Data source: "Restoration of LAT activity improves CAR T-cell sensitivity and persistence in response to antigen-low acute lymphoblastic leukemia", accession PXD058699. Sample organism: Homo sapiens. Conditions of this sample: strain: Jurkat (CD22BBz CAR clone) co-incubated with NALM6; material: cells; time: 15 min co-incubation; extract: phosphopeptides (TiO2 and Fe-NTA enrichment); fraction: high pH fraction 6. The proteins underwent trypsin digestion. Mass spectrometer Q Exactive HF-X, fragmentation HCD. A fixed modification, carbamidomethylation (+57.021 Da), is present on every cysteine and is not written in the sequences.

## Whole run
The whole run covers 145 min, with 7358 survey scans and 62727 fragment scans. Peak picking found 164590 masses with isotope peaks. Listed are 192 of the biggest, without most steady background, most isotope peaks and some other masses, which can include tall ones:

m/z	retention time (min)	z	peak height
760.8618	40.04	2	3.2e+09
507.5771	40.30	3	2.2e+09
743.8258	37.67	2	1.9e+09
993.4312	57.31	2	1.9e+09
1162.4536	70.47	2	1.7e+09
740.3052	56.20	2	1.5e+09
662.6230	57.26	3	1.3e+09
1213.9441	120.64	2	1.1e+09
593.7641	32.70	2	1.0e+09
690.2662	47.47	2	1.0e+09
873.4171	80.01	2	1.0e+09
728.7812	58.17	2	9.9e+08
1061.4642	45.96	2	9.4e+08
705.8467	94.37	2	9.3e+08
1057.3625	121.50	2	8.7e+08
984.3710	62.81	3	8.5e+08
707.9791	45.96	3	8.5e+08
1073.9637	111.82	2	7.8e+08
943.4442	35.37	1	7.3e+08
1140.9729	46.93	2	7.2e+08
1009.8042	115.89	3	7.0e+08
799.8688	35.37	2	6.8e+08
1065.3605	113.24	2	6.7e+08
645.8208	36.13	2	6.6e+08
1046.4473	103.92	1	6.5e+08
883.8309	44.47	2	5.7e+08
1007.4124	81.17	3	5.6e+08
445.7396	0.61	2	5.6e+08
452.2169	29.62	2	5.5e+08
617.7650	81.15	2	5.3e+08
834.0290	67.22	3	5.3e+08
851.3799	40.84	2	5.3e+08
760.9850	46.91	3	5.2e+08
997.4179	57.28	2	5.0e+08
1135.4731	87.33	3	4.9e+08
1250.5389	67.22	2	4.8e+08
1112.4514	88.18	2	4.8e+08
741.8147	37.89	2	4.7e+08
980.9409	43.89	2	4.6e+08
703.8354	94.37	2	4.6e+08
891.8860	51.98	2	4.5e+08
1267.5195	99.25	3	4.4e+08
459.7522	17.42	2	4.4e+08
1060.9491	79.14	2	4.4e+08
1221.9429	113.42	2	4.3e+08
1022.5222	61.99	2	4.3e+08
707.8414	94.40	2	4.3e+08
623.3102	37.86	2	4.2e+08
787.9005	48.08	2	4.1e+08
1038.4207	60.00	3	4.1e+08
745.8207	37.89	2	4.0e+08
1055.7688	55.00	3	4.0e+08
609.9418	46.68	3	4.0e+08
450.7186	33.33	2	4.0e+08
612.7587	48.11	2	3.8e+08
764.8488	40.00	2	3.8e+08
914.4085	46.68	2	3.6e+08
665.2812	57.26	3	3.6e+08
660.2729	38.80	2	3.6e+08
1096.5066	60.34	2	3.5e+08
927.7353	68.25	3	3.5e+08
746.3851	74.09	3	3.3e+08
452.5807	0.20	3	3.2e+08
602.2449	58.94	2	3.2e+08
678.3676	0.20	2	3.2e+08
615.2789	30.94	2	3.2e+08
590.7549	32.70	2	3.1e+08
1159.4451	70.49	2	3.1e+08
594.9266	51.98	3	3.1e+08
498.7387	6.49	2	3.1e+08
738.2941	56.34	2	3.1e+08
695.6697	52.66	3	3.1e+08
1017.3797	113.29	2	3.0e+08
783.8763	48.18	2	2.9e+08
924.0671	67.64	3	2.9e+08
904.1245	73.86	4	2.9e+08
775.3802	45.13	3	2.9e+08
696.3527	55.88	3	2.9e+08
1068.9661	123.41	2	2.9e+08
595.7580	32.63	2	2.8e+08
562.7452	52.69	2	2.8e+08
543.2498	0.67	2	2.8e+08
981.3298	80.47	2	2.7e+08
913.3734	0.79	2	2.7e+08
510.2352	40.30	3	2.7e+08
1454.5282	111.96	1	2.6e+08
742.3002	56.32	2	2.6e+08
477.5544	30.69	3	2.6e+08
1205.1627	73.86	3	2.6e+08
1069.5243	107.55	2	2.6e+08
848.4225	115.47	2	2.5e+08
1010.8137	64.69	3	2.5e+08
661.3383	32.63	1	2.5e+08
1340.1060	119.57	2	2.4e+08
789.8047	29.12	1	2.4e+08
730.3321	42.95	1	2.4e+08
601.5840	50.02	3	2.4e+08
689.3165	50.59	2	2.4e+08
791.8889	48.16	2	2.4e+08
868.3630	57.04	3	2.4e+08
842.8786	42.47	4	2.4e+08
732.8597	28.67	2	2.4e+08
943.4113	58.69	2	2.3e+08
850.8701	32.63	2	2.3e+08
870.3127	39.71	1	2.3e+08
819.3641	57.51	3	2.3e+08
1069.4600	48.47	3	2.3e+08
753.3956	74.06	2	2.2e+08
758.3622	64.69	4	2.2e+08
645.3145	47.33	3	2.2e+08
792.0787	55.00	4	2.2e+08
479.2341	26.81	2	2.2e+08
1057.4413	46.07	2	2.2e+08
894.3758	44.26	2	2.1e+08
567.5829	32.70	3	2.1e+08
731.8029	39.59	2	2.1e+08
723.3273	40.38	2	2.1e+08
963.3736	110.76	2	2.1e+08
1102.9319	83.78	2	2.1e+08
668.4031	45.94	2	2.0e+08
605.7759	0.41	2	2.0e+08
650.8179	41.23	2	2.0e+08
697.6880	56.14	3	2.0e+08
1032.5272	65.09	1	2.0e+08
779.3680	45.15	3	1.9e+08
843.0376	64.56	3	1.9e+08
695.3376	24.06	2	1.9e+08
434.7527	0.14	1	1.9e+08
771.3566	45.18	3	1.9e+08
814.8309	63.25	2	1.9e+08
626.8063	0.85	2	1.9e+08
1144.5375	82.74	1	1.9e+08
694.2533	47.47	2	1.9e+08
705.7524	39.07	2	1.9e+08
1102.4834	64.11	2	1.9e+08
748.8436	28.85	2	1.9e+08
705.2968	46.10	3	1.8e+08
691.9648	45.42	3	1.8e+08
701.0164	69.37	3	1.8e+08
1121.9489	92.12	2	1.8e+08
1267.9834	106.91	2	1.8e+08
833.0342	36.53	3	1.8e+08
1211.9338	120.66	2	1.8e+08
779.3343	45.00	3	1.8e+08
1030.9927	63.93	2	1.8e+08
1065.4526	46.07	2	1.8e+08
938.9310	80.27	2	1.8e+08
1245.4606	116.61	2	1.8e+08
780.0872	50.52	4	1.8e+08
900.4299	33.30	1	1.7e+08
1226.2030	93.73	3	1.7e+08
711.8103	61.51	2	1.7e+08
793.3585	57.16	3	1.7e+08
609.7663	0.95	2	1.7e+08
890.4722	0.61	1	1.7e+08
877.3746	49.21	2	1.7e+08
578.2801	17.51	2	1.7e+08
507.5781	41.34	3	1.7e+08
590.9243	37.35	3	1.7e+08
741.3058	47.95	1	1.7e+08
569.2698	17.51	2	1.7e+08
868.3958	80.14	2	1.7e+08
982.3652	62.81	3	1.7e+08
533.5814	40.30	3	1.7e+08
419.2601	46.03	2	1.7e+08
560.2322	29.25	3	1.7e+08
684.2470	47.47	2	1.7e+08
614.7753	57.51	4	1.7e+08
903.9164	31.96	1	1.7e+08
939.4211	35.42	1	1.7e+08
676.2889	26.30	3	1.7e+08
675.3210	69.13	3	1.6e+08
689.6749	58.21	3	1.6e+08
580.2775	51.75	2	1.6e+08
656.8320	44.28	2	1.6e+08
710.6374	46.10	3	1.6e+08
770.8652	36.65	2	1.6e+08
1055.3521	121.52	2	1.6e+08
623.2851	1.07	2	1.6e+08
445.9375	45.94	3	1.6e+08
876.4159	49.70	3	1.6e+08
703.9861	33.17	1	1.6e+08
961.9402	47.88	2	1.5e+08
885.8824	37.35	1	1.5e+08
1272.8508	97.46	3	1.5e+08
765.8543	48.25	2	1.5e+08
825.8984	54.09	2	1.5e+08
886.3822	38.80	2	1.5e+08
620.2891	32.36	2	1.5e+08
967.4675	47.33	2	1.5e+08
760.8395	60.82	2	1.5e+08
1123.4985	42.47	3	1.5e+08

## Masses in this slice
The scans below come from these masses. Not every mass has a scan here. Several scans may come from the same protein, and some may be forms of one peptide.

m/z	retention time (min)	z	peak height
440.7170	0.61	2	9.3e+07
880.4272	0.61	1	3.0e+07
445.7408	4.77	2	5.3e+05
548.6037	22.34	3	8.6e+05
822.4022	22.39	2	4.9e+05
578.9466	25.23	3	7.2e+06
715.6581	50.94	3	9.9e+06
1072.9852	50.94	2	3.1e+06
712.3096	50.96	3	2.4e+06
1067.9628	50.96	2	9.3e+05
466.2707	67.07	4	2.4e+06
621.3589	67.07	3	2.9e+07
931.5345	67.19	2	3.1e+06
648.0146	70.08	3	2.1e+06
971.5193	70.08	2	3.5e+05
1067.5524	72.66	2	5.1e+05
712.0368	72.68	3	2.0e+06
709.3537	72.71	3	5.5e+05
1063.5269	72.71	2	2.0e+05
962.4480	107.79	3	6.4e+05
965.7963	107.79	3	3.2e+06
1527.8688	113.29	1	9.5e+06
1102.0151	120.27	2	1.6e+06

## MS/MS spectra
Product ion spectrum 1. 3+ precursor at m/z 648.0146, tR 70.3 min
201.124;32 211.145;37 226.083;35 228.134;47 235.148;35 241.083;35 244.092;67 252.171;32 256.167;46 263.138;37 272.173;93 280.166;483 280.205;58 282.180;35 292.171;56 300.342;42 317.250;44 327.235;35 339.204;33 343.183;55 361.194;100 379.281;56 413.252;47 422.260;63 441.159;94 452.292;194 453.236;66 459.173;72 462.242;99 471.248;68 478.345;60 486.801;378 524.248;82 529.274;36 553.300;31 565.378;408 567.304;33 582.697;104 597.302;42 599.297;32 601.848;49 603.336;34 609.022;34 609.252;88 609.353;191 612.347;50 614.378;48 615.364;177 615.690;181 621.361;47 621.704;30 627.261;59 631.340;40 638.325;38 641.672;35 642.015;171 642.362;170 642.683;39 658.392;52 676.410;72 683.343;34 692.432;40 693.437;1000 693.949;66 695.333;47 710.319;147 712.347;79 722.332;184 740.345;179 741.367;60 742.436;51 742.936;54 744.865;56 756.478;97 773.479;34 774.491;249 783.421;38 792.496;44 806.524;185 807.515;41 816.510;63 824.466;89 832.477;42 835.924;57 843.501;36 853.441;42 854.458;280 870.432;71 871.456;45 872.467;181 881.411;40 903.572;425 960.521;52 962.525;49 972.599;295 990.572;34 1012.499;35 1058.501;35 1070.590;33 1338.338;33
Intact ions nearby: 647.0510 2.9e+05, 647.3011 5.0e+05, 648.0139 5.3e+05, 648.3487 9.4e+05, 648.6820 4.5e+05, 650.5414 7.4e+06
Putative IDs: {"ER(+6)S(ph)PALK(+4)S(ph)PLQSVVVR(+6)": "confident"}
Protein: Thyroid hormone receptor-associated protein 3 (THRAP3, Q9Y2W1)
What each peak is: 693.437 = y6, 903.572 = y8, 565.378 = y5, 486.801 = y9-H3PO4^2+, 972.599 = y9-H3PO4, 854.458 = b7-H2O, 774.491 = b7-H3PO4, 452.292 = y8^2+, 806.524 = y7, 722.332 = b6-H2O, 872.467 = b7, 740.345 = b6, 615.364 = precursor-H3PO4^3+, 642.015 = precursor-H2O^3+, 642.362 = b6-H3PO4, 361.194 = b3-H3PO4, 441.159 = b3-H2O, 609.252 = b5-H2O, 712.347 = a6, 676.410 = y6-NH3, 459.173 = b3, 471.248 = b8-H3PO4^2+, 478.345 = y4, 627.261 = b5, 280.205 = y2, 292.171 = b2, 379.281 = y3, 742.936 = y13^2+ isotope, 658.392 = y11^2+, 742.436 = y13^2+, 601.848 = y10^2+, 317.250 = int ALK(+4), 211.145 = int PL, 282.180 = int PAL, 339.204 = int PLQ

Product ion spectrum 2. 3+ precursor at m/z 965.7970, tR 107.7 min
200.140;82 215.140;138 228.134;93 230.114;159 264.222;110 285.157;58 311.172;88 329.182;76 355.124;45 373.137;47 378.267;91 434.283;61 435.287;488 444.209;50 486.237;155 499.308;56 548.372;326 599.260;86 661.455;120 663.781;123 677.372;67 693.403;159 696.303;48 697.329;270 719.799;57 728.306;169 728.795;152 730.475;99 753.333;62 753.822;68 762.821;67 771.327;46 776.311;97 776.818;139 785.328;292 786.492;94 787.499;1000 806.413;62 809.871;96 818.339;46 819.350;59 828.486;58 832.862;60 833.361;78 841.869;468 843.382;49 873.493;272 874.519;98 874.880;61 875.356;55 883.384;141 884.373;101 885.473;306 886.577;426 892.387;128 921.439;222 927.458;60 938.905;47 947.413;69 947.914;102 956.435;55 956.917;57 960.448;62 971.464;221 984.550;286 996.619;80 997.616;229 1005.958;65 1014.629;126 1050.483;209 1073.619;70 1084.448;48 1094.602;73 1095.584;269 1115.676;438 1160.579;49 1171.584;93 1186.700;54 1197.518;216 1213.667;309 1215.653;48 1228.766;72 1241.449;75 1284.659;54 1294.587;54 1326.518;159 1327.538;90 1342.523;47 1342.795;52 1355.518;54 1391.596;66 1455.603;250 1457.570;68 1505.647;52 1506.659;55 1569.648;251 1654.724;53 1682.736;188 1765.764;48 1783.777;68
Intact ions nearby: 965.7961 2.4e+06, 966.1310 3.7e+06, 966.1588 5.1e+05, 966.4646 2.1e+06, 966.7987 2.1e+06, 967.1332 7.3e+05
Putative IDs: {"ITNDAR(+6)EDEM(ox)EENLTQVGS(ph)ILGNLK(+4)": "confident"}
Protein: Synaptosomal-associated protein 23 (SNAP23, O00161)
What each peak is: 787.499 = y8-H3PO4, 435.287 = y4, 841.869 = b14^2+, 1115.676 = y11-H3PO4, 886.577 = y9-H3PO4, 548.372 = y5, 885.473 = y8, 785.328 = b13^2+, 984.550 = y9, 1095.584 = y10-NH3, 1569.648 = b13, 1455.603 = b12, 921.439 = b8, 1197.518 = b10, 1050.483 = b9, 1682.736 = b14, 728.306 = b12^2+, 230.114 = int TQ, 883.384 = b15-H2O^2+, 776.818 = b13-NH3^2+, 215.140 = b2, 892.387 = b15^2+, 1014.629 = y10-H3PO4, 663.781 = b11^2+, 661.455 = y6, 264.222 = y2, 947.914 = b16-NH3^2+, 730.475 = y7-H3PO4, 228.134 = int NL, 378.267 = y3, 311.172 = b3-H2O, 599.260 = b10^2+, 200.140 = int NL-CO, 833.361 = b14-NH3^2+, 329.182 = b3, 1094.602 = y10-H2O, 1228.766 = y12-H3PO4, 947.413 = b16-H2O^2+, 1783.777 = b15, 677.372 = b6, 1005.958 = b17^2+, 806.413 = b7, 832.862 = b14-H2O^2+, 285.157 = int QVG, 719.799 = b12-NH3^2+, 1506.659 = b13-CH4SO isotope, 1505.647 = b13-CH4SO, 1342.795 = y13-H3PO4, 444.209 = b4, 1765.764 = b15-H2O, 373.137 = int EEN, 355.124 = int EEN-H2O

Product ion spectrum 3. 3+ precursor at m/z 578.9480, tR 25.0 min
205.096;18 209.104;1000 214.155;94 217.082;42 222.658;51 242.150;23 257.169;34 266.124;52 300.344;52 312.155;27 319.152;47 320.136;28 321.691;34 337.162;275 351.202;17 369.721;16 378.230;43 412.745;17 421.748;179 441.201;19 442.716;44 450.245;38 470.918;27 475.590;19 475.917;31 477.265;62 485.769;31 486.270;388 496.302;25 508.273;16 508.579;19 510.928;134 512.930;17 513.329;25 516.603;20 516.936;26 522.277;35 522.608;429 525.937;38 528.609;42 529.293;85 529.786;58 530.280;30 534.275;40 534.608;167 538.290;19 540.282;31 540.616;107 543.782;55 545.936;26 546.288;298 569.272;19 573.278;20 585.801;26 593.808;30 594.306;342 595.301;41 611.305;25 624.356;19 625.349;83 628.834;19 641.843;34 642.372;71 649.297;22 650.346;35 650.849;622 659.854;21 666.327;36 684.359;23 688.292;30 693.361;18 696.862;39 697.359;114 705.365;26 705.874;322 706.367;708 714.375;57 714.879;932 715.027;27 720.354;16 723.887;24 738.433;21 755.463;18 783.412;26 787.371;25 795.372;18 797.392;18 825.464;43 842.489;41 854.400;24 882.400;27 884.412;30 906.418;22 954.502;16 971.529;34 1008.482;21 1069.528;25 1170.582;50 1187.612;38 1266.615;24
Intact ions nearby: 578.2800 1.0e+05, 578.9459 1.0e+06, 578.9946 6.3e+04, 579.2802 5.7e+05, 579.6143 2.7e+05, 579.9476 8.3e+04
Putative IDs: {"AHQITDESLES(ph)TR(+6)R(+6)": "likely", "AHQITDESLEST(ph)R(+6)R(+6)": "unlikely"}
Localization is not certain.
Protein: Synaptosomal-associated protein 23 (SNAP23, O00161)
What each peak is for the leading candidate: 209.104 = b2, 714.879 = y12-H3PO4^2+, 650.849 = y11-H3PO4^2+, 486.270 = y8-H3PO4^2+, 594.306 = y10-H3PO4^2+, 546.288 = precursor-H3PO4^3+, 337.162 = b3, 421.748 = y7-H3PO4^2+, 214.155 = int QI-CO, 642.372 = y5-H3PO4, 543.782 = y9-H3PO4^2+, 266.124 = int HQ, 222.658 = y3^2+, 319.152 = b3-H2O, 378.230 = y6-H3PO4^2+, 217.082 = int TD, 842.489 = y7-H3PO4, 534.275 = b5-NH3, 450.245 = b4, 1187.612 = y10-H3PO4, 666.327 = b6, 257.169 = y4-H3PO4^2+, 971.529 = y8-H3PO4, 321.691 = y5-H3PO4^2+, 320.136 = b3-NH3, 882.400 = b8, 783.412 = y13-H3PO4^2+, 513.329 = y4-H3PO4, 1069.528 = y8, 611.305 = y4, 854.400 = a8, 242.150 = int QI, 649.297 = b6-NH3, 573.278 = precursor-NH3^3+, 795.372 = b7, 755.463 = y6-H3PO4

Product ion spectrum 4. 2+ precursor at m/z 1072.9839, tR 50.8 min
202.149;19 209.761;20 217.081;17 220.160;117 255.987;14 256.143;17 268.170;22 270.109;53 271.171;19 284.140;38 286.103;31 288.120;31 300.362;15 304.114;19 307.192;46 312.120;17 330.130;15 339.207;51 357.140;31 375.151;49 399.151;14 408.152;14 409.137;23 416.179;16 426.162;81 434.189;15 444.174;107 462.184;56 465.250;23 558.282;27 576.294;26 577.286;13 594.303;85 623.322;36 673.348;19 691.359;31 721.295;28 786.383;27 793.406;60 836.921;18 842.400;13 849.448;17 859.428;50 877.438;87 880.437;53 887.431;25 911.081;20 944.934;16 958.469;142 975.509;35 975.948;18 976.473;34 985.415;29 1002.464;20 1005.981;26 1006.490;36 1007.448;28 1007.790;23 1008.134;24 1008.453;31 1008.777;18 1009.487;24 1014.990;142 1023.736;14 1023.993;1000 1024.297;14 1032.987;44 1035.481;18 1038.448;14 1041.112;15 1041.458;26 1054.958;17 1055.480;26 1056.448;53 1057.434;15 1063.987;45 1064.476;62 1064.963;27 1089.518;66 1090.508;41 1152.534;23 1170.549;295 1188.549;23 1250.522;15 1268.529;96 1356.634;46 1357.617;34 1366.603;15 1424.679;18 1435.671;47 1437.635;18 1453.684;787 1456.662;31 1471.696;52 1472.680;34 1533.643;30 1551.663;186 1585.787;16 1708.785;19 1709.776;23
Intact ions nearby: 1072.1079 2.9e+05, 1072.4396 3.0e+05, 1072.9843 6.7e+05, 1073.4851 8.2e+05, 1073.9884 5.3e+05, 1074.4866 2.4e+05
Putative IDs: {"ASESSK(+4)PWPDATYGTGS(ph)ASR(+6)": "probable", "ASESSK(+4)PWPDATYGT(ph)GSASR(+6)": "unlikely"}
Localization is not certain.
Protein: Thyroid hormone receptor-associated protein 3 (THRAP3, Q9Y2W1)
What each peak is for the leading candidate: 1023.993 = precursor-H3PO4^2+, 1453.684 = y14-H3PO4, 1170.549 = y12-H3PO4, 1551.663 = y14, 958.469 = y10-H3PO4, 220.160 = int SK(+4), 444.174 = b5-H2O, 1268.529 = y12, 877.438 = b8, 594.303 = b6, 1089.518 = b10, 1064.476 = precursor-NH3^2+, 793.406 = y15-H3PO4^2+, 462.184 = b5, 880.437 = y17-H3PO4^2+, 270.109 = b3-H2O, 1056.448 = y10, 339.207 = y3, 859.428 = b8-H2O, 375.151 = b4, 307.192 = int SSK(+4), 1356.634 = y13-H3PO4, 1063.987 = precursor-H2O^2+, 284.140 = int PW, 623.322 = y7-H3PO4, 286.103 = int SES-H2O, 357.140 = b4-H2O, 691.359 = b7, 288.120 = b3, 1533.643 = y14-H2O, 985.415 = y9, 721.295 = y7, 786.383 = y8-H3PO4, 576.294 = b6-H2O, 887.431 = y9-H3PO4, 1709.776 = b17-H3PO4 isotope, 465.250 = y5-H3PO4, 268.170 = y2, 202.149 = int SK(+4)-H2O, 304.114 = int SES, 673.348 = b7-H2O, 1708.785 = b17-H3PO4, 1424.679 = b13, 836.921 = y16-H3PO4^2+, 217.081 = int SE, 849.448 = a8, 1585.787 = y15-H3PO4, 434.189 = a5, 1250.522 = y12-H2O, 1038.448 = y10-H2O, 577.286 = b6-NH3, 842.400 = y15^2+

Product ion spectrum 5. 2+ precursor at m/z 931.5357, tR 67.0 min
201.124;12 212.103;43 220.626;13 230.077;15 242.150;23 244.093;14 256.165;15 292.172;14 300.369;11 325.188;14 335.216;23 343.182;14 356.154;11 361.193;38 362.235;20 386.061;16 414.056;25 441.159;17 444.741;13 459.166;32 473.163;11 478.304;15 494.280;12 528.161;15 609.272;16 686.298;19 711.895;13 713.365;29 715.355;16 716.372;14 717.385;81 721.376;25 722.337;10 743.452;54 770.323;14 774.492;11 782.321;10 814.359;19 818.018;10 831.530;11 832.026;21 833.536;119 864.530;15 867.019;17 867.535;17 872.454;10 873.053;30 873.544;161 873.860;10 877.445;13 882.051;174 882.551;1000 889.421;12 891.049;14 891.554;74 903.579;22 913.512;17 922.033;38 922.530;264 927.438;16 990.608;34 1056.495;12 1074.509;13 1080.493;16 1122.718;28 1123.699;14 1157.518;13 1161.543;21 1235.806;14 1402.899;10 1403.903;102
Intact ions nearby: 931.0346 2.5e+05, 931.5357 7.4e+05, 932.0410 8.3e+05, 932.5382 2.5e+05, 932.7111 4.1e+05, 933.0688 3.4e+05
Relative to scan 1, this peptide measures about 79.97 Da lighter. The peaks in common include scan 1's b2, b3, b7 and y8.
Putative IDs: {"ER(+6)S(ph)PALK(+4)SPLQSVVVR(+6)": "likely"}
Protein: Thyroid hormone receptor-associated protein 3 (THRAP3, Q9Y2W1), if the peptide is right
What each peak is: 882.551 = precursor-H3PO4^2+, 922.530 = precursor-H2O^2+, 1403.903 = y13, 361.193 = b3-H3PO4, 990.608 = y9, 459.166 = b3, 1122.718 = y10, 242.150 = int LQ, 903.579 = y8, 441.159 = b3-H2O, 867.019 = y15^2+, 1235.806 = y11, 292.172 = b2, 774.492 = b7-H3PO4, 818.018 = y15-H3PO4^2+, 722.337 = b6-H2O, 872.454 = b7

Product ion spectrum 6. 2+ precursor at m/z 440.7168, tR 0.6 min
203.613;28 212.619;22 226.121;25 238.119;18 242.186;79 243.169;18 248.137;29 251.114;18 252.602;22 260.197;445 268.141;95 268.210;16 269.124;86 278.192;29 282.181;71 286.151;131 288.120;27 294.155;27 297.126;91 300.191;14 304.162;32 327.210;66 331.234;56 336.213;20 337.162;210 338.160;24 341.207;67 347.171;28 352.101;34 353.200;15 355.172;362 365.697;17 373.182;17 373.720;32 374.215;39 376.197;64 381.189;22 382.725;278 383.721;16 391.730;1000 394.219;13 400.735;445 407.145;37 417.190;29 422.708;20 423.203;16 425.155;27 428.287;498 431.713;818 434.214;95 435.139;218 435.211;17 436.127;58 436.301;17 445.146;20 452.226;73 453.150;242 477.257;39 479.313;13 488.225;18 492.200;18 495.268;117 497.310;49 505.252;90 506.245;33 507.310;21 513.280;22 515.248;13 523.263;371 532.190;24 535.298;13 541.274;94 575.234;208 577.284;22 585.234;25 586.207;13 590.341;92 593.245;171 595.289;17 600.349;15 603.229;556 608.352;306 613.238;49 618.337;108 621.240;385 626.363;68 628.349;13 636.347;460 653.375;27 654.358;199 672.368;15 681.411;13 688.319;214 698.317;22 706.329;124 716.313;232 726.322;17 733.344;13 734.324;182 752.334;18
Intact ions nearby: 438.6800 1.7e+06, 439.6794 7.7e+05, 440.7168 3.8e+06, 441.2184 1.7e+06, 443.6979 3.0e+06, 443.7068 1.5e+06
Putative IDs: {"ERS(ph)PALK": "probable"}
Protein: Thyroid hormone receptor-associated protein 3 (THRAP3, Q9Y2W1)
What each peak is: 391.730 = precursor-H3PO4^2+, 431.713 = precursor-H2O^2+, 603.229 = b5-H2O, 428.287 = y4, 636.347 = b6-H3PO4, 260.197 = y2, 621.240 = b5, 523.263 = b5-H3PO4, 355.172 = b3-H3PO4, 453.150 = b3, 716.313 = b6-H2O, 435.139 = b3-H2O, 734.324 = b6, 593.245 = a5, 286.151 = b2, 706.329 = a6, 268.141 = b2-H2O, 269.124 = b2-NH3, 242.186 = y2-H2O, 452.226 = b4-H3PO4, 282.181 = int PAL, 327.210 = y6-H3PO4^2+, 376.197 = y6^2+, 436.127 = b3-NH3, 331.234 = y3, 497.310 = y5-H3PO4, 425.155 = a3, 532.190 = b4-H2O, 243.169 = y2-NH3, 492.200 = int RS(ph)PA, 595.289 = y5

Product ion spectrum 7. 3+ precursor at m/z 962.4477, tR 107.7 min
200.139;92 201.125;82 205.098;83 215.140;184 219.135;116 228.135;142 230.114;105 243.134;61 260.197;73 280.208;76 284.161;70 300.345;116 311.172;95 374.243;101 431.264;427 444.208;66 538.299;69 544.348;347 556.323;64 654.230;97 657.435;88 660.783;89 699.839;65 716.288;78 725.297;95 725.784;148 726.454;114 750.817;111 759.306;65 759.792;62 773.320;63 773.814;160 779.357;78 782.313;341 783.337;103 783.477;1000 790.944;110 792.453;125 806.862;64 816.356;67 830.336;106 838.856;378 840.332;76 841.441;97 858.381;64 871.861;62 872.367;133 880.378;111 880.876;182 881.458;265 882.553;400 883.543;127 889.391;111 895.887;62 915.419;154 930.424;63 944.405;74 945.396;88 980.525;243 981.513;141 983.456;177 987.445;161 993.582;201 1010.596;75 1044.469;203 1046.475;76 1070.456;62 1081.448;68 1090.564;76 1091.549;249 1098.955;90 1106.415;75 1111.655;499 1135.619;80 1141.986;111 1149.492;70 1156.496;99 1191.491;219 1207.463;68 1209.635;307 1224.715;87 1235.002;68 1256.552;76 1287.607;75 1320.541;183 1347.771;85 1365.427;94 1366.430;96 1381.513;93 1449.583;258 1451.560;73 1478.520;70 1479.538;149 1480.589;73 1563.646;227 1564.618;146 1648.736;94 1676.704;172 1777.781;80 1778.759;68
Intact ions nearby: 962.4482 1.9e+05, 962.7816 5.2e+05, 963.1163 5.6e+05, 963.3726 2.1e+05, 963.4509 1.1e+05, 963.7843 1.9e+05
Putative IDs: {"ITNDAREDEM(ox)EENLTQVGS(ph)ILGNLK": "confident"}
Protein: Synaptosomal-associated protein 23 (SNAP23, O00161)
What each peak is: 783.477 = y8-H3PO4, 1111.655 = y11-H3PO4, 431.264 = y4, 882.553 = y9-H3PO4, 838.856 = b14^2+, 544.348 = y5, 782.313 = b13^2+, 1209.635 = y11, 881.458 = y8, 1449.583 = b12, 1091.549 = y10-NH3, 980.525 = y9, 1563.646 = b13, 1191.491 = b10, 1044.469 = b9, 215.140 = b2, 1320.541 = b11, 880.876 = b15-NH3^2+, 1676.704 = b14, 773.814 = b13-NH3^2+, 915.419 = b8, 228.135 = int NL, 726.454 = y7-H3PO4, 880.378 = b15-H2O^2+, 889.391 = b15^2+, 830.336 = b14-NH3^2+, 230.114 = int TQ, 374.243 = y3, 725.297 = b12^2+, 311.172 = b3-H2O, 200.139 = int NL-CO, 660.783 = b11^2+, 657.435 = y6, 1224.715 = y12-H3PO4, 1777.781 = b15, 716.288 = b12-H2O^2+, 1090.564 = y10-H2O, 1256.552 = b22^2+, 1010.596 = y10-H3PO4, 944.405 = b16-H2O^2+, 260.197 = y2, 444.208 = b4, 556.323 = y11-H3PO4^2+, 773.320 = b13-H2O^2+

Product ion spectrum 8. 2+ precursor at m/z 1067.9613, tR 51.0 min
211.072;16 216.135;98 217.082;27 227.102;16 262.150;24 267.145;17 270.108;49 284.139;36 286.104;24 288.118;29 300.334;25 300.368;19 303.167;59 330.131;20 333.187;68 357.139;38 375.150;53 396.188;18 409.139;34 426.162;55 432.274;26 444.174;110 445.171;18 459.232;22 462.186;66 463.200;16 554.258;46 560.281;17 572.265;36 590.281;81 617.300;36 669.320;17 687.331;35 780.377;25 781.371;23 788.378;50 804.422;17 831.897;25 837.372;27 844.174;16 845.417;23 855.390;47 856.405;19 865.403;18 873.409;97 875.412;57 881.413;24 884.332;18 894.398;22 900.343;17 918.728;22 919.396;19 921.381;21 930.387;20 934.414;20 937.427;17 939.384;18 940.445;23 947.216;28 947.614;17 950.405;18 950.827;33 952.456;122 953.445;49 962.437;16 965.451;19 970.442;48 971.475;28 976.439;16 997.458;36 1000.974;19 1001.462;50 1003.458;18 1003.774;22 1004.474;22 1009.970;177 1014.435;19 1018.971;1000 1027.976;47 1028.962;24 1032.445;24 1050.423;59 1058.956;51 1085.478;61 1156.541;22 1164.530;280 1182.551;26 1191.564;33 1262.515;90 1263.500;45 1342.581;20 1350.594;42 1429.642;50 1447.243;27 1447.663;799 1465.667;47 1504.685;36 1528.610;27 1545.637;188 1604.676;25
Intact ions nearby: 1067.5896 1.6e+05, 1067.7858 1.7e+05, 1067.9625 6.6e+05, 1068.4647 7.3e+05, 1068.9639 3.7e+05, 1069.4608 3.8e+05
Compared with scan 4, the neutral mass is about 10.05 Da lighter. Recurring here: scan 4's b3, b4 and b5. Shifted by that mass, divided by the ion's charge: scan 4's y15^2+ to 837.372.
Putative IDs: {"ASESSKPWPDATYGTGS(ph)ASR": "probable", "ASESSKPWPDATYGT(ph)GSASR": "unlikely"}
Localization is not certain.
Protein: Thyroid hormone receptor-associated protein 3 (THRAP3, Q9Y2W1)
What each peak is for the leading candidate: 1018.971 = precursor-H3PO4^2+, 1447.663 = y14-H3PO4, 1164.530 = y12-H3PO4, 1545.637 = y14, 952.456 = b9-H2O, 444.174 = b5-H2O, 216.135 = int SK, 873.409 = b8, 1262.515 = y12, 590.281 = b6, 333.187 = y3, 462.186 = b5, 1085.478 = b10, 1050.423 = y10, 303.167 = int SSK, 875.412 = y17-H3PO4^2+, 375.150 = b4, 1058.956 = precursor-H2O^2+, 788.378 = y15-H3PO4^2+, 270.108 = b3-H2O, 953.445 = b9-NH3, 855.390 = b8-H2O, 1350.594 = y13-H3PO4, 357.139 = b4-H2O, 284.139 = int PW, 572.265 = b6-H2O, 617.300 = y7-H3PO4, 687.331 = b7, 288.118 = b3, 837.372 = y15^2+, 217.082 = int SE, 1528.610 = y14-NH3, 831.897 = y16-H3PO4^2+, 780.377 = y8-H3PO4, 1032.445 = y19^2+, 881.413 = y9-H3PO4, 262.150 = y2, 845.417 = a8, 459.232 = y5-H3PO4, 1156.541 = b11, 560.281 = y6-H3PO4, 669.320 = b7-H2O

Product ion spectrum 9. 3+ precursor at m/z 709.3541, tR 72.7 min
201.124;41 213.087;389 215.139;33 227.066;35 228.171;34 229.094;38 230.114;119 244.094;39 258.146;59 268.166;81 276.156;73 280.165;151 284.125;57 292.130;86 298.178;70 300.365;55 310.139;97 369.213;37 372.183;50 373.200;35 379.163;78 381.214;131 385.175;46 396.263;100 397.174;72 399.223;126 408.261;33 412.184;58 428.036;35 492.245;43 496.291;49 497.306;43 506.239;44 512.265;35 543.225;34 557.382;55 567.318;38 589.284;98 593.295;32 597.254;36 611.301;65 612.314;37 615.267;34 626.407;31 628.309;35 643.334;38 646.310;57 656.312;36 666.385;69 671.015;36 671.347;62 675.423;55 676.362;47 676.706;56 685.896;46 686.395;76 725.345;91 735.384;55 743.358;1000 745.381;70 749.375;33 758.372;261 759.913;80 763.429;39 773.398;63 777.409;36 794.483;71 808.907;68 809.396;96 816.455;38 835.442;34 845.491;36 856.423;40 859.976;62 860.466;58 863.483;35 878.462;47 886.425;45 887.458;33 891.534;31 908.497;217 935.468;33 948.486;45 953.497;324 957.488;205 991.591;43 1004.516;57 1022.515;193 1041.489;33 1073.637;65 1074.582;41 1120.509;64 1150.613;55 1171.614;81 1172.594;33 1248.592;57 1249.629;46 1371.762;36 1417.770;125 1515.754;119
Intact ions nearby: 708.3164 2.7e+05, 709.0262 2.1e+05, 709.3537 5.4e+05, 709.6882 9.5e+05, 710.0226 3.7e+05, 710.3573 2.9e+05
Putative IDs: {"DPPSITPAVKS(ph)PLPGPSEEK": "confident"}
Protein: Chromatin assembly factor 1 subunit B (CHAF1B, Q13112)
What each peak is: 743.358 = y7, 213.087 = b2, 953.497 = y9, 758.372 = y14^2+, 908.497 = y18-H3PO4^2+, 957.488 = y18^2+, 1022.515 = y10-H3PO4, 280.165 = int PSI-H2O, 399.223 = int PSIT, 1417.770 = y14-H3PO4, 1515.754 = y14, 396.263 = int PAVK, 589.284 = y5, 310.139 = b3, 809.396 = b16-NH3^2+, 725.345 = y7-H2O, 292.130 = b3-H2O, 268.166 = int PAV, 759.913 = y15-H3PO4^2+, 379.163 = b4-H2O, 276.156 = y2, 397.174 = b4, 298.178 = int PSI, 808.907 = y15^2+, 611.301 = b6, 1120.509 = y10, 671.347 = y19^3+ isotope, 859.976 = y17-H3PO4^2+, 258.146 = y2-H2O, 860.466 = b9-H2O, 646.310 = y6, 1248.592 = y11, 676.706 = precursor-H3PO4^3+, 1150.613 = y11-H3PO4, 372.183 = y7^2+, 878.462 = b9, 948.486 = y18-H2O^2+, 506.239 = int KS(ph)PL, 492.245 = b5-H2O, 201.124 = int SI, 816.455 = y16-H3PO4^2+, 567.318 = int PSITPA, 369.213 = int TPAV, 597.254 = int PGPSEE, 671.015 = y19^3+, 228.171 = int VK, 749.375 = y14-H2O^2+, 215.139 = int IT, 593.295 = b6-H2O

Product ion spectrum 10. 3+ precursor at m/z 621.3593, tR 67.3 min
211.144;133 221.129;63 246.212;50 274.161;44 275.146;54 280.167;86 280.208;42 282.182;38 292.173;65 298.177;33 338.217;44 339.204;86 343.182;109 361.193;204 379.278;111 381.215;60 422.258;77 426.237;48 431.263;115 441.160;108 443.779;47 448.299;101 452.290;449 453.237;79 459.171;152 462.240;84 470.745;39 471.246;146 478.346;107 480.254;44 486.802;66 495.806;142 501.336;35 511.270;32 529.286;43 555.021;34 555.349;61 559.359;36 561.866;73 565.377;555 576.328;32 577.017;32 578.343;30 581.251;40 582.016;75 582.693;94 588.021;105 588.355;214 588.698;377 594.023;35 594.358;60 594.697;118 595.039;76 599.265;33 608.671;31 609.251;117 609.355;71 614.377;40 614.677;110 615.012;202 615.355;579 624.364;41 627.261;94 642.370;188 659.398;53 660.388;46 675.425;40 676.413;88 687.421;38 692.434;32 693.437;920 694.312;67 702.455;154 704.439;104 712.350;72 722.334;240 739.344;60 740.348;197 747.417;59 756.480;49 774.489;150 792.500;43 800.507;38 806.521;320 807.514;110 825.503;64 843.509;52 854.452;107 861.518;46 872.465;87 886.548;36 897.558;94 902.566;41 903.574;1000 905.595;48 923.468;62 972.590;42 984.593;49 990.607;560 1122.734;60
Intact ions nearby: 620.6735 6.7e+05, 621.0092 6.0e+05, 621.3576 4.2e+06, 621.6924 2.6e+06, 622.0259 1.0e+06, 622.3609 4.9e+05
Relative to scan 1, the neutral mass is about 79.97 Da lighter. Recurring here: that scan's y2, y3, y4, y5, y6, y7, y8 and y8^2+. Moved by the same mass, divided by the ion's charge: that scan's y10^2+ to 561.866, y13^2+ to 702.455.
Putative IDs: {"ER(+6)S(ph)PALK(+4)SPLQSVVVR(+6)": "confident"}
Protein: Thyroid hormone receptor-associated protein 3 (THRAP3, Q9Y2W1)
What each peak is: 903.574 = y8, 693.437 = y6, 615.355 = precursor-H2O^3+, 990.607 = y9, 565.377 = y5, 452.290 = y8^2+, 588.698 = precursor-H3PO4^3+, 806.521 = y7, 722.334 = b6-H2O, 361.193 = b3-H3PO4, 740.348 = b6, 642.370 = b6-H3PO4, 702.455 = y13^2+, 459.171 = b3, 774.489 = b7-H3PO4, 471.246 = b8-H2O^2+, 495.806 = y9^2+, 211.144 = int PL, 609.251 = b5-H2O, 431.263 = b8-H3PO4^2+, 379.278 = y3, 441.160 = b3-H2O, 854.452 = b7-H2O, 478.346 = y4, 627.261 = b5, 676.413 = y6-NH3, 872.465 = b7, 339.204 = int PLQ, 280.167 = int SPL-H2O, 561.866 = y10^2+, 712.350 = a6, 486.802 = y9-H2O^2+, 292.173 = b2, 1122.734 = y10, 275.146 = b2-NH3, 246.212 = int LK(+4), 426.237 = int SPLQ, 443.779 = y8-NH3^2+, 861.518 = b8-H3PO4, 274.161 = b2-H2O, 338.217 = y6-H2O^2+, 480.254 = b8^2+, 529.286 = b5-H3PO4, 972.590 = y9-H2O, 280.208 = y2, 675.425 = y6-H2O, 282.182 = int PAL, 886.548 = y8-NH3, 501.336 = int PALK(+4)S, 599.265 = a5, 298.177 = int SPL, 578.343 = y15^3+

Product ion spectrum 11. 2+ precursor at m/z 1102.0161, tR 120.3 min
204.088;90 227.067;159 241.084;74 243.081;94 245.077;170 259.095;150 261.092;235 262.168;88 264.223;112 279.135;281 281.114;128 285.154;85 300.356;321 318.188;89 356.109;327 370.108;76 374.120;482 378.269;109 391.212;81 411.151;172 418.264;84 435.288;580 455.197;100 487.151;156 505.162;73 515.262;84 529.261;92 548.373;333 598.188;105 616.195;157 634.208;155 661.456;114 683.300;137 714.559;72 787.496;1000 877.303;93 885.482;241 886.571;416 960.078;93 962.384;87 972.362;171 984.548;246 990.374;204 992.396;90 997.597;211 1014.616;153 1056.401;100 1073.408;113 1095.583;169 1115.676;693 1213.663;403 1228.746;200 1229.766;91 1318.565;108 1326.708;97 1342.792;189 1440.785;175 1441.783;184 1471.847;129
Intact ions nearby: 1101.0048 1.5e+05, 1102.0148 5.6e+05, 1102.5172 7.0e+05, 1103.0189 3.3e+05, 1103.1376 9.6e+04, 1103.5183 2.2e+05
Compared with scan 2, the neutral mass is about 692.35 Da lighter. Shared peaks include scan 2's y2, y3, y4, y5, y6, y8 and y9. Shifted by that mass: that scan's b10 to 505.162 (b4 here), b13 to 877.303 (b7 here), b14 to 990.374 (b8 here).
Putative IDs: {"EDEMEENLTQVGS(ph)ILGNLK(+4)": "confident"}
Protein: Synaptosomal-associated protein 23 (SNAP23, O00161)
What each peak is: 787.496 = y8-H3PO4, 1115.676 = y11-H3PO4, 435.288 = y4, 374.120 = b3, 886.571 = y9-H3PO4, 1213.663 = y11, 548.373 = y5, 356.109 = b3-H2O, 984.548 = y9, 885.482 = y8, 261.092 = int EM, 990.374 = b8, 1228.746 = y12-H3PO4, 1342.792 = y13-H3PO4, 1441.783 = y13 isotope, 1440.785 = y13, 972.362 = b8-H2O, 245.077 = b2, 1095.583 = y10-NH3, 227.067 = b2-H2O, 616.195 = b5-H2O, 487.151 = b4-H2O, 634.208 = b5, 1014.616 = y10-H3PO4, 259.095 = int EE, 1471.847 = y14-H3PO4, 661.456 = y6, 1073.408 = b9-H2O, 264.223 = y2, 378.269 = y3, 1318.565 = b11, 243.081 = int EM-H2O, 877.303 = b7, 962.384 = a8, 418.264 = y4-NH3, 241.084 = int EE-H2O, 505.162 = b4

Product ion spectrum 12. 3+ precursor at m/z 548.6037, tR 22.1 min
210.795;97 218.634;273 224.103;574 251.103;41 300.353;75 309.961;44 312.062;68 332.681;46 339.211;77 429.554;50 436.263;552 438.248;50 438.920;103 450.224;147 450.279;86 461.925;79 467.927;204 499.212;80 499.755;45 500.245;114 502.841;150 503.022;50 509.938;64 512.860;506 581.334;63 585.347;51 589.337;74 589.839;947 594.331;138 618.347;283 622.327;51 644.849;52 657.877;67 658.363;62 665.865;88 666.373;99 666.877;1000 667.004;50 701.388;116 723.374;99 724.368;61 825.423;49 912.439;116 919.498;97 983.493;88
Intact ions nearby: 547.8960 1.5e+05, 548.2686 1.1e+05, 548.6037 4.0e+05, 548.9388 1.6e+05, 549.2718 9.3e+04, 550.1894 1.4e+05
Putative IDs: {"GSS(ph)PGPR(+6)PVEGTPASR(+6)": "probable"}
Protein: Chromatin assembly factor 1 subunit B (CHAF1B, Q13112)
What each peak is: 666.877 = y13^2+, 589.839 = y11^2+, 436.263 = y4, 618.347 = y12^2+, 218.634 = y4^2+, 594.331 = y6, 701.388 = y14-H3PO4^2+, 723.374 = y7, 919.498 = y9, 339.211 = y3, 312.062 = b3, 657.877 = y13-H2O^2+, 658.363 = y13-NH3^2+, 585.347 = int PR(+6)PVE

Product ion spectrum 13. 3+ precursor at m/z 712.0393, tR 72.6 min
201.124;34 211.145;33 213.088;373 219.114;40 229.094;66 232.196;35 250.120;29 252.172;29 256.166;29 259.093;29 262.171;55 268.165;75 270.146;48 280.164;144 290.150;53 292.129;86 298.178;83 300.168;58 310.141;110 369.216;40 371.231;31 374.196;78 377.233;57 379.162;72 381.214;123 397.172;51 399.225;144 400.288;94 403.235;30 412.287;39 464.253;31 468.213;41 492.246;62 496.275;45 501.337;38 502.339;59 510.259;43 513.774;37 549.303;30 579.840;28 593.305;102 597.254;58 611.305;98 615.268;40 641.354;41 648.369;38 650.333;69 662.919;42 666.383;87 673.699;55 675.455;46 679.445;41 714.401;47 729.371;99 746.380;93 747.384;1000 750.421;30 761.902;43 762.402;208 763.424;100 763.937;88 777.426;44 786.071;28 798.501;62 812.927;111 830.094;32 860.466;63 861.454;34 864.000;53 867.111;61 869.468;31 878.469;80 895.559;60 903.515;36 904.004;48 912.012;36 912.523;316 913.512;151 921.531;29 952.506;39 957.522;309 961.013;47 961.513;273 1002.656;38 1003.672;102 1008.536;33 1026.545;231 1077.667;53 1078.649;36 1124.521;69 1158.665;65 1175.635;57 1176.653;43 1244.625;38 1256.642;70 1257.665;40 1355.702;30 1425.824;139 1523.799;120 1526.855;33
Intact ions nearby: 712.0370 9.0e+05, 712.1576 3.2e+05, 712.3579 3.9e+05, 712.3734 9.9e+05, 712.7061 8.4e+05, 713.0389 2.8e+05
Relative to scan 9, this peptide measures about 8.06 Da heavier. Shared peaks include scan 9's b2, b3, b4, b6 and b9. Moved by the same mass, divided by the ion's charge: scan 9's y11 to 1256.642, y14 to 1523.799, y14^2+ to 762.402, y15^2+ to 812.927, y18^2+ to 961.513.
Putative IDs: {"DPPSITPAVK(+4)S(ph)PLPGPSEEK(+4)": "confident"}
Protein: Chromatin assembly factor 1 subunit B (CHAF1B, Q13112)
What each peak is: 747.384 = y7, 213.088 = b2, 912.523 = y18-H3PO4^2+, 957.522 = y9, 961.513 = y18^2+, 1026.545 = y10-H3PO4, 762.402 = y14^2+, 399.225 = int PSIT, 280.164 = int PSI-H2O, 1425.824 = y14-H3PO4, 1523.799 = y14, 812.927 = y15^2+, 310.141 = b3, 593.305 = y5, 729.371 = y7-H2O, 611.305 = b6, 400.288 = int PAVK(+4), 763.937 = y15-H3PO4^2+, 292.129 = b3-H2O, 298.178 = int PSI, 878.469 = b9, 374.196 = y7^2+, 268.165 = int PAV, 379.162 = b4-H2O, 1256.642 = y11, 650.333 = y6, 1124.521 = y10, 1158.665 = y11-H3PO4, 860.466 = y8, 492.246 = b5-H2O, 597.254 = int PGPSEE, 673.699 = y19^3+, 262.171 = y2-H2O, 864.000 = y17-H3PO4^2+, 397.172 = b4, 270.146 = int TPA, 496.275 = int PPSIT, 1176.653 = b12-H3PO4, 510.259 = b5, 468.213 = int PGPSE, 369.216 = int TPAV, 952.506 = y18-H2O^2+, 513.774 = y10-H3PO4^2+, 232.196 = int VK(+4), 201.124 = int SI, 211.145 = int PL, 869.468 = y16^2+, 549.303 = int PLPGPS, 1355.702 = y12, 259.093 = int EE, 579.840 = y11-H3PO4^2+

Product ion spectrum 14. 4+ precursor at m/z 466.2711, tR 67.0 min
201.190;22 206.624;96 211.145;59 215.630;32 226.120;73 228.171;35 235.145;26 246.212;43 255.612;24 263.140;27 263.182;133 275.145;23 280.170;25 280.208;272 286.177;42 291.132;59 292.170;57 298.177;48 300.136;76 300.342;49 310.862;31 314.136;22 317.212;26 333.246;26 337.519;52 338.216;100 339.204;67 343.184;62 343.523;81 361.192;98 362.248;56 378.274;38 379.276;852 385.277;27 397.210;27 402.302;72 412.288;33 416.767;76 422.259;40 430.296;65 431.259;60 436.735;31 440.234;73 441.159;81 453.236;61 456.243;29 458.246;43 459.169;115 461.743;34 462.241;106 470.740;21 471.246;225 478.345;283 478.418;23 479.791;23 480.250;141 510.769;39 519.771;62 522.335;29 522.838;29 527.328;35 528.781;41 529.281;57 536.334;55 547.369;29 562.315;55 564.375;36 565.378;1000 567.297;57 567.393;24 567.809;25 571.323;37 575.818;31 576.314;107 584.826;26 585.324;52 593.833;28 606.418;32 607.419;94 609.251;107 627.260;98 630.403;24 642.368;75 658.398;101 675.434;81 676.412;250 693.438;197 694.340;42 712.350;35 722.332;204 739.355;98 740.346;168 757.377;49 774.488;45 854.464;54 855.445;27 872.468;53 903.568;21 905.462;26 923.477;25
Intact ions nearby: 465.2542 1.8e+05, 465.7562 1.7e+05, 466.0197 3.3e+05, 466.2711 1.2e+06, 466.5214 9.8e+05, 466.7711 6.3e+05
Same neutral mass as scan 10, in a different charge state and at about the same time. The peaks in common include that scan's b7, b8^2+, y2, y3, y4, y5, y6 and y8.
Putative IDs: {"ER(+6)S(ph)PALK(+4)SPLQSVVVR(+6)": "confident"}
Protein: Thyroid hormone receptor-associated protein 3 (THRAP3, Q9Y2W1)
What each peak is: 565.378 = y5, 379.276 = y3, 478.345 = y4, 280.208 = y2, 676.412 = y6-NH3, 471.246 = b8-H2O^2+, 722.332 = b6-H2O, 693.438 = y6, 740.346 = b6, 480.250 = b8^2+, 263.182 = y2-NH3, 459.169 = b3, 609.251 = b5-H2O, 576.314 = b10-H2O^2+, 462.241 = b12^3+, 338.216 = y6-H2O^2+, 361.192 = b3-H3PO4, 627.260 = b5, 441.159 = b3-H2O, 675.434 = y6-H2O, 642.368 = b6-H3PO4, 339.204 = int PLQ, 430.296 = int LK(+4)SP, 519.771 = b9-H2O^2+, 431.259 = b8-H3PO4^2+, 211.145 = int PL, 292.170 = b2, 529.281 = b5-H3PO4, 362.248 = y3-NH3, 536.334 = b10-H3PO4^2+, 854.464 = b7-H2O, 872.468 = b7, 585.324 = b10^2+, 298.177 = int SPL, 774.488 = b7-H3PO4, 458.246 = b4-H3PO4, 246.212 = int LK(+4), 286.177 = int SVV, 528.781 = b9^2+, 712.350 = a6, 436.735 = b7^2+, 547.369 = y5-H2O, 855.445 = b7-NH3, 317.212 = int K(+4)SP, 333.246 = int LK(+4)S, 479.791 = b9-H3PO4^2+, 275.145 = b2-NH3, 314.136 = b5^2+, 903.568 = y8

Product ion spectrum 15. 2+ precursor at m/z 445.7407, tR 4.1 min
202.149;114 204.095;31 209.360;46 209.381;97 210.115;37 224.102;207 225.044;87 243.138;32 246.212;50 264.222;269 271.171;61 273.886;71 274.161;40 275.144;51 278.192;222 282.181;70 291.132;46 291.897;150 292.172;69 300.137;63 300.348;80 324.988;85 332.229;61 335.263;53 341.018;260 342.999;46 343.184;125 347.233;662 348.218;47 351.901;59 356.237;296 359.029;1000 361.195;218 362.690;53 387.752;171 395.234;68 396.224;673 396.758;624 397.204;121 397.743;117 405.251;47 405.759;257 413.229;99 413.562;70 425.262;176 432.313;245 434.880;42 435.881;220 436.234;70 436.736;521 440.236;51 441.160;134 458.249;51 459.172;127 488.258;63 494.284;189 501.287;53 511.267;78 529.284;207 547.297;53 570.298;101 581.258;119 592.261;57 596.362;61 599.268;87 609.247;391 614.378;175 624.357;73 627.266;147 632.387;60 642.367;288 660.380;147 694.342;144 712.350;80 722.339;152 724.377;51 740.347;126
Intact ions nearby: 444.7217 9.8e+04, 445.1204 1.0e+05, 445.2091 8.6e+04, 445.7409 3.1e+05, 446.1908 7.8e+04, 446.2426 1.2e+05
Against scan 14, the neutral mass is about 971.59 Da lighter. Shared peaks include that scan's b2, b3, b5 and b6.
Putative IDs: {"ER(+6)S(ph)PALK(+4)": "confident"}
Protein: Thyroid hormone receptor-associated protein 3 (THRAP3, Q9Y2W1)
What each peak is: 396.758 = precursor-H3PO4^2+, 436.736 = precursor-H2O^2+, 609.247 = b5-H2O, 642.367 = b6-H3PO4, 264.222 = y2, 432.313 = y4, 361.195 = b3-H3PO4, 529.284 = b5-H3PO4, 722.339 = b6-H2O, 627.266 = b5, 441.160 = b3-H2O, 459.172 = b3, 740.347 = b6, 599.268 = a5, 712.350 = a6, 282.181 = int PAL, 292.172 = b2, 332.229 = y6-H3PO4^2+, 335.263 = y3, 275.144 = b2-NH3, 458.249 = b4-H3PO4, 246.212 = y2-H2O, 274.161 = b2-H2O

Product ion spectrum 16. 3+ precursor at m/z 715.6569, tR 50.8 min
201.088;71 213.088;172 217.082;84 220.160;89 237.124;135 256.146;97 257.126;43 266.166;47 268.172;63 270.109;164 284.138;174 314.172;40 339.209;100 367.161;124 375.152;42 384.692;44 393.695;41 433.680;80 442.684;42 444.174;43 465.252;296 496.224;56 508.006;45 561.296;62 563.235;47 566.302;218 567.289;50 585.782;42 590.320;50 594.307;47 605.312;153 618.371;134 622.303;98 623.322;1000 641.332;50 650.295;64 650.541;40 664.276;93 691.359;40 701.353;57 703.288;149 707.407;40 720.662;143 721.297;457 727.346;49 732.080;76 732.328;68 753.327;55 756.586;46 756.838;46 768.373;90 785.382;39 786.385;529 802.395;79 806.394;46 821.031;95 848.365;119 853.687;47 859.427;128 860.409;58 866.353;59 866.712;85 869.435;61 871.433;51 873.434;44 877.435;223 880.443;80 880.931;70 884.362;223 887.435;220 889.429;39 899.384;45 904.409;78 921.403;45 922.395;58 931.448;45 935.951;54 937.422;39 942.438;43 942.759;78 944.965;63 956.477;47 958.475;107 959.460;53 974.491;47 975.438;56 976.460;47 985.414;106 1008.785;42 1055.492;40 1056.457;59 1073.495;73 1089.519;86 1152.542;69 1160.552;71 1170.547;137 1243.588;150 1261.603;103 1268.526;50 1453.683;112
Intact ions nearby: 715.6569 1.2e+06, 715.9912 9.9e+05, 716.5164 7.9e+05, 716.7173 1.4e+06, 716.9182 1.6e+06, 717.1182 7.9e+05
The same neutral mass as scan 4, at another charge and at about the same time. The peaks in common include scan 4's b8, b10, y2, y3, y7, y9, y10 and y12.
Putative IDs: {"ASESSK(+4)PWPDATYGTGS(ph)ASR(+6)": "probable"}
Protein: Thyroid hormone receptor-associated protein 3 (THRAP3, Q9Y2W1)
What each peak is: 623.322 = y7-H3PO4, 786.385 = y8-H3PO4, 721.297 = y7, 465.252 = y5-H3PO4, 884.362 = y8, 877.435 = b8, 887.435 = y9-H3PO4, 566.302 = y6-H3PO4, 284.138 = int PW, 213.088 = int PD, 270.109 = b3-H2O, 1243.588 = b12-H2O, 703.288 = y7-H2O, 1170.547 = y12-H3PO4, 859.427 = b8-H2O, 1453.683 = y14-H3PO4, 958.475 = y10-H3PO4, 985.414 = y9, 1261.603 = b12, 339.209 = y3, 622.303 = b12-H2O^2+, 256.146 = int PW-CO, 664.276 = y6, 220.160 = int SK(+4), 1089.519 = b10, 217.082 = int SE, 433.680 = y8-H2O^2+, 880.443 = y17-H3PO4^2+, 1073.495 = y11-H3PO4, 1160.552 = b11, 944.965 = y18-H3PO4^2+, 268.172 = y2, 1056.457 = y10, 866.353 = y8-H2O, 860.409 = b8-NH3, 496.224 = int PWPD, 1268.526 = y12, 727.346 = y14-H3PO4^2+, 974.491 = b9, 956.477 = b9-H2O, 563.235 = y5, 594.307 = b6, 444.174 = b5-H2O, 585.782 = y12-H3PO4^2+, 375.152 = b4, 442.684 = y8^2+, 393.695 = y8-H3PO4^2+, 691.359 = b7

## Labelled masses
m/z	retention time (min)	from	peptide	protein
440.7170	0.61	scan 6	ERS(ph)PALK	THRAP3
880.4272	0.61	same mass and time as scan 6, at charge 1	ERS(ph)PALK	THRAP3
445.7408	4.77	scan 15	ER(+6)S(ph)PALK(+4)	THRAP3
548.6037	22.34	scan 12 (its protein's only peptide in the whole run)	GSS(ph)PGPR(+6)PVEGTPASR(+6)	CHAF1B (rests on one peptide)
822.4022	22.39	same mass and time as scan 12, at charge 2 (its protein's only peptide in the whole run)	GSS(ph)PGPR(+6)PVEGTPASR(+6)	CHAF1B (rests on one peptide)
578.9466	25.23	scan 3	AHQITDESLES(ph)TR(+6)R(+6) (site uncertain)	SNAP23
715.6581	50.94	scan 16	ASESSK(+4)PWPDATYGTGS(ph)ASR(+6)	THRAP3
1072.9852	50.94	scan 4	ASESSK(+4)PWPDATYGTGS(ph)ASR(+6) (site uncertain)	THRAP3
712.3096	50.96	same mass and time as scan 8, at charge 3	ASESSKPWPDATYGTGS(ph)ASR (site uncertain)	THRAP3
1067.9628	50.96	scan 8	ASESSKPWPDATYGTGS(ph)ASR (site uncertain)	THRAP3
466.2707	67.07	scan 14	ER(+6)S(ph)PALK(+4)SPLQSVVVR(+6)	THRAP3
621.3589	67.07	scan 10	ER(+6)S(ph)PALK(+4)SPLQSVVVR(+6)	THRAP3
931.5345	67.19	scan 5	ER(+6)S(ph)PALK(+4)SPLQSVVVR(+6) (uncertain)	THRAP3, if the peptide is right
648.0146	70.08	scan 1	ER(+6)S(ph)PALK(+4)S(ph)PLQSVVVR(+6)	THRAP3
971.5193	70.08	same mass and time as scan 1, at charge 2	ER(+6)S(ph)PALK(+4)S(ph)PLQSVVVR(+6)	THRAP3
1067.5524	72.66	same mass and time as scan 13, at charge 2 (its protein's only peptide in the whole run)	DPPSITPAVK(+4)S(ph)PLPGPSEEK(+4)	CHAF1B (rests on one peptide)
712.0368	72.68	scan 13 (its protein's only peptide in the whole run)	DPPSITPAVK(+4)S(ph)PLPGPSEEK(+4)	CHAF1B (rests on one peptide)
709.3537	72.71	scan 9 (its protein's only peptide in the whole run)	DPPSITPAVKS(ph)PLPGPSEEK	CHAF1B (rests on one peptide)
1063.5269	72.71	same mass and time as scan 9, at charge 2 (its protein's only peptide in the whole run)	DPPSITPAVKS(ph)PLPGPSEEK	CHAF1B (rests on one peptide)
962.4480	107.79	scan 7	ITNDAREDEM(ox)EENLTQVGS(ph)ILGNLK	SNAP23
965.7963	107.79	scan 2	ITNDAR(+6)EDEM(ox)EENLTQVGS(ph)ILGNLK(+4)	SNAP23
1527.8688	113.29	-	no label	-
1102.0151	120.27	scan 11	EDEMEENLTQVGS(ph)ILGNLK(+4)	SNAP23

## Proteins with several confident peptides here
- Scans 1, 4, 6, 8, 10, 14, 15 and 16: 3 peptides of Thyroid hormone receptor-associated protein 3 (THRAP3, Q9Y2W1). These scans cover residues 216-235 and 246-261 of its 955 residues. Scan 5 may belong here too.
- Scans 2, 3, 7 and 11: 3 peptides of Synaptosomal-associated protein 23 (SNAP23, O00161). These scans cover residues 13-26 and 143-167 of its 211 residues.
- Scans 9, 12 and 13: 2 peptides of Chromatin assembly factor 1 subunit B (CHAF1B, Q13112). These scans cover residues 408-423 and 448-467 of its 559 residues.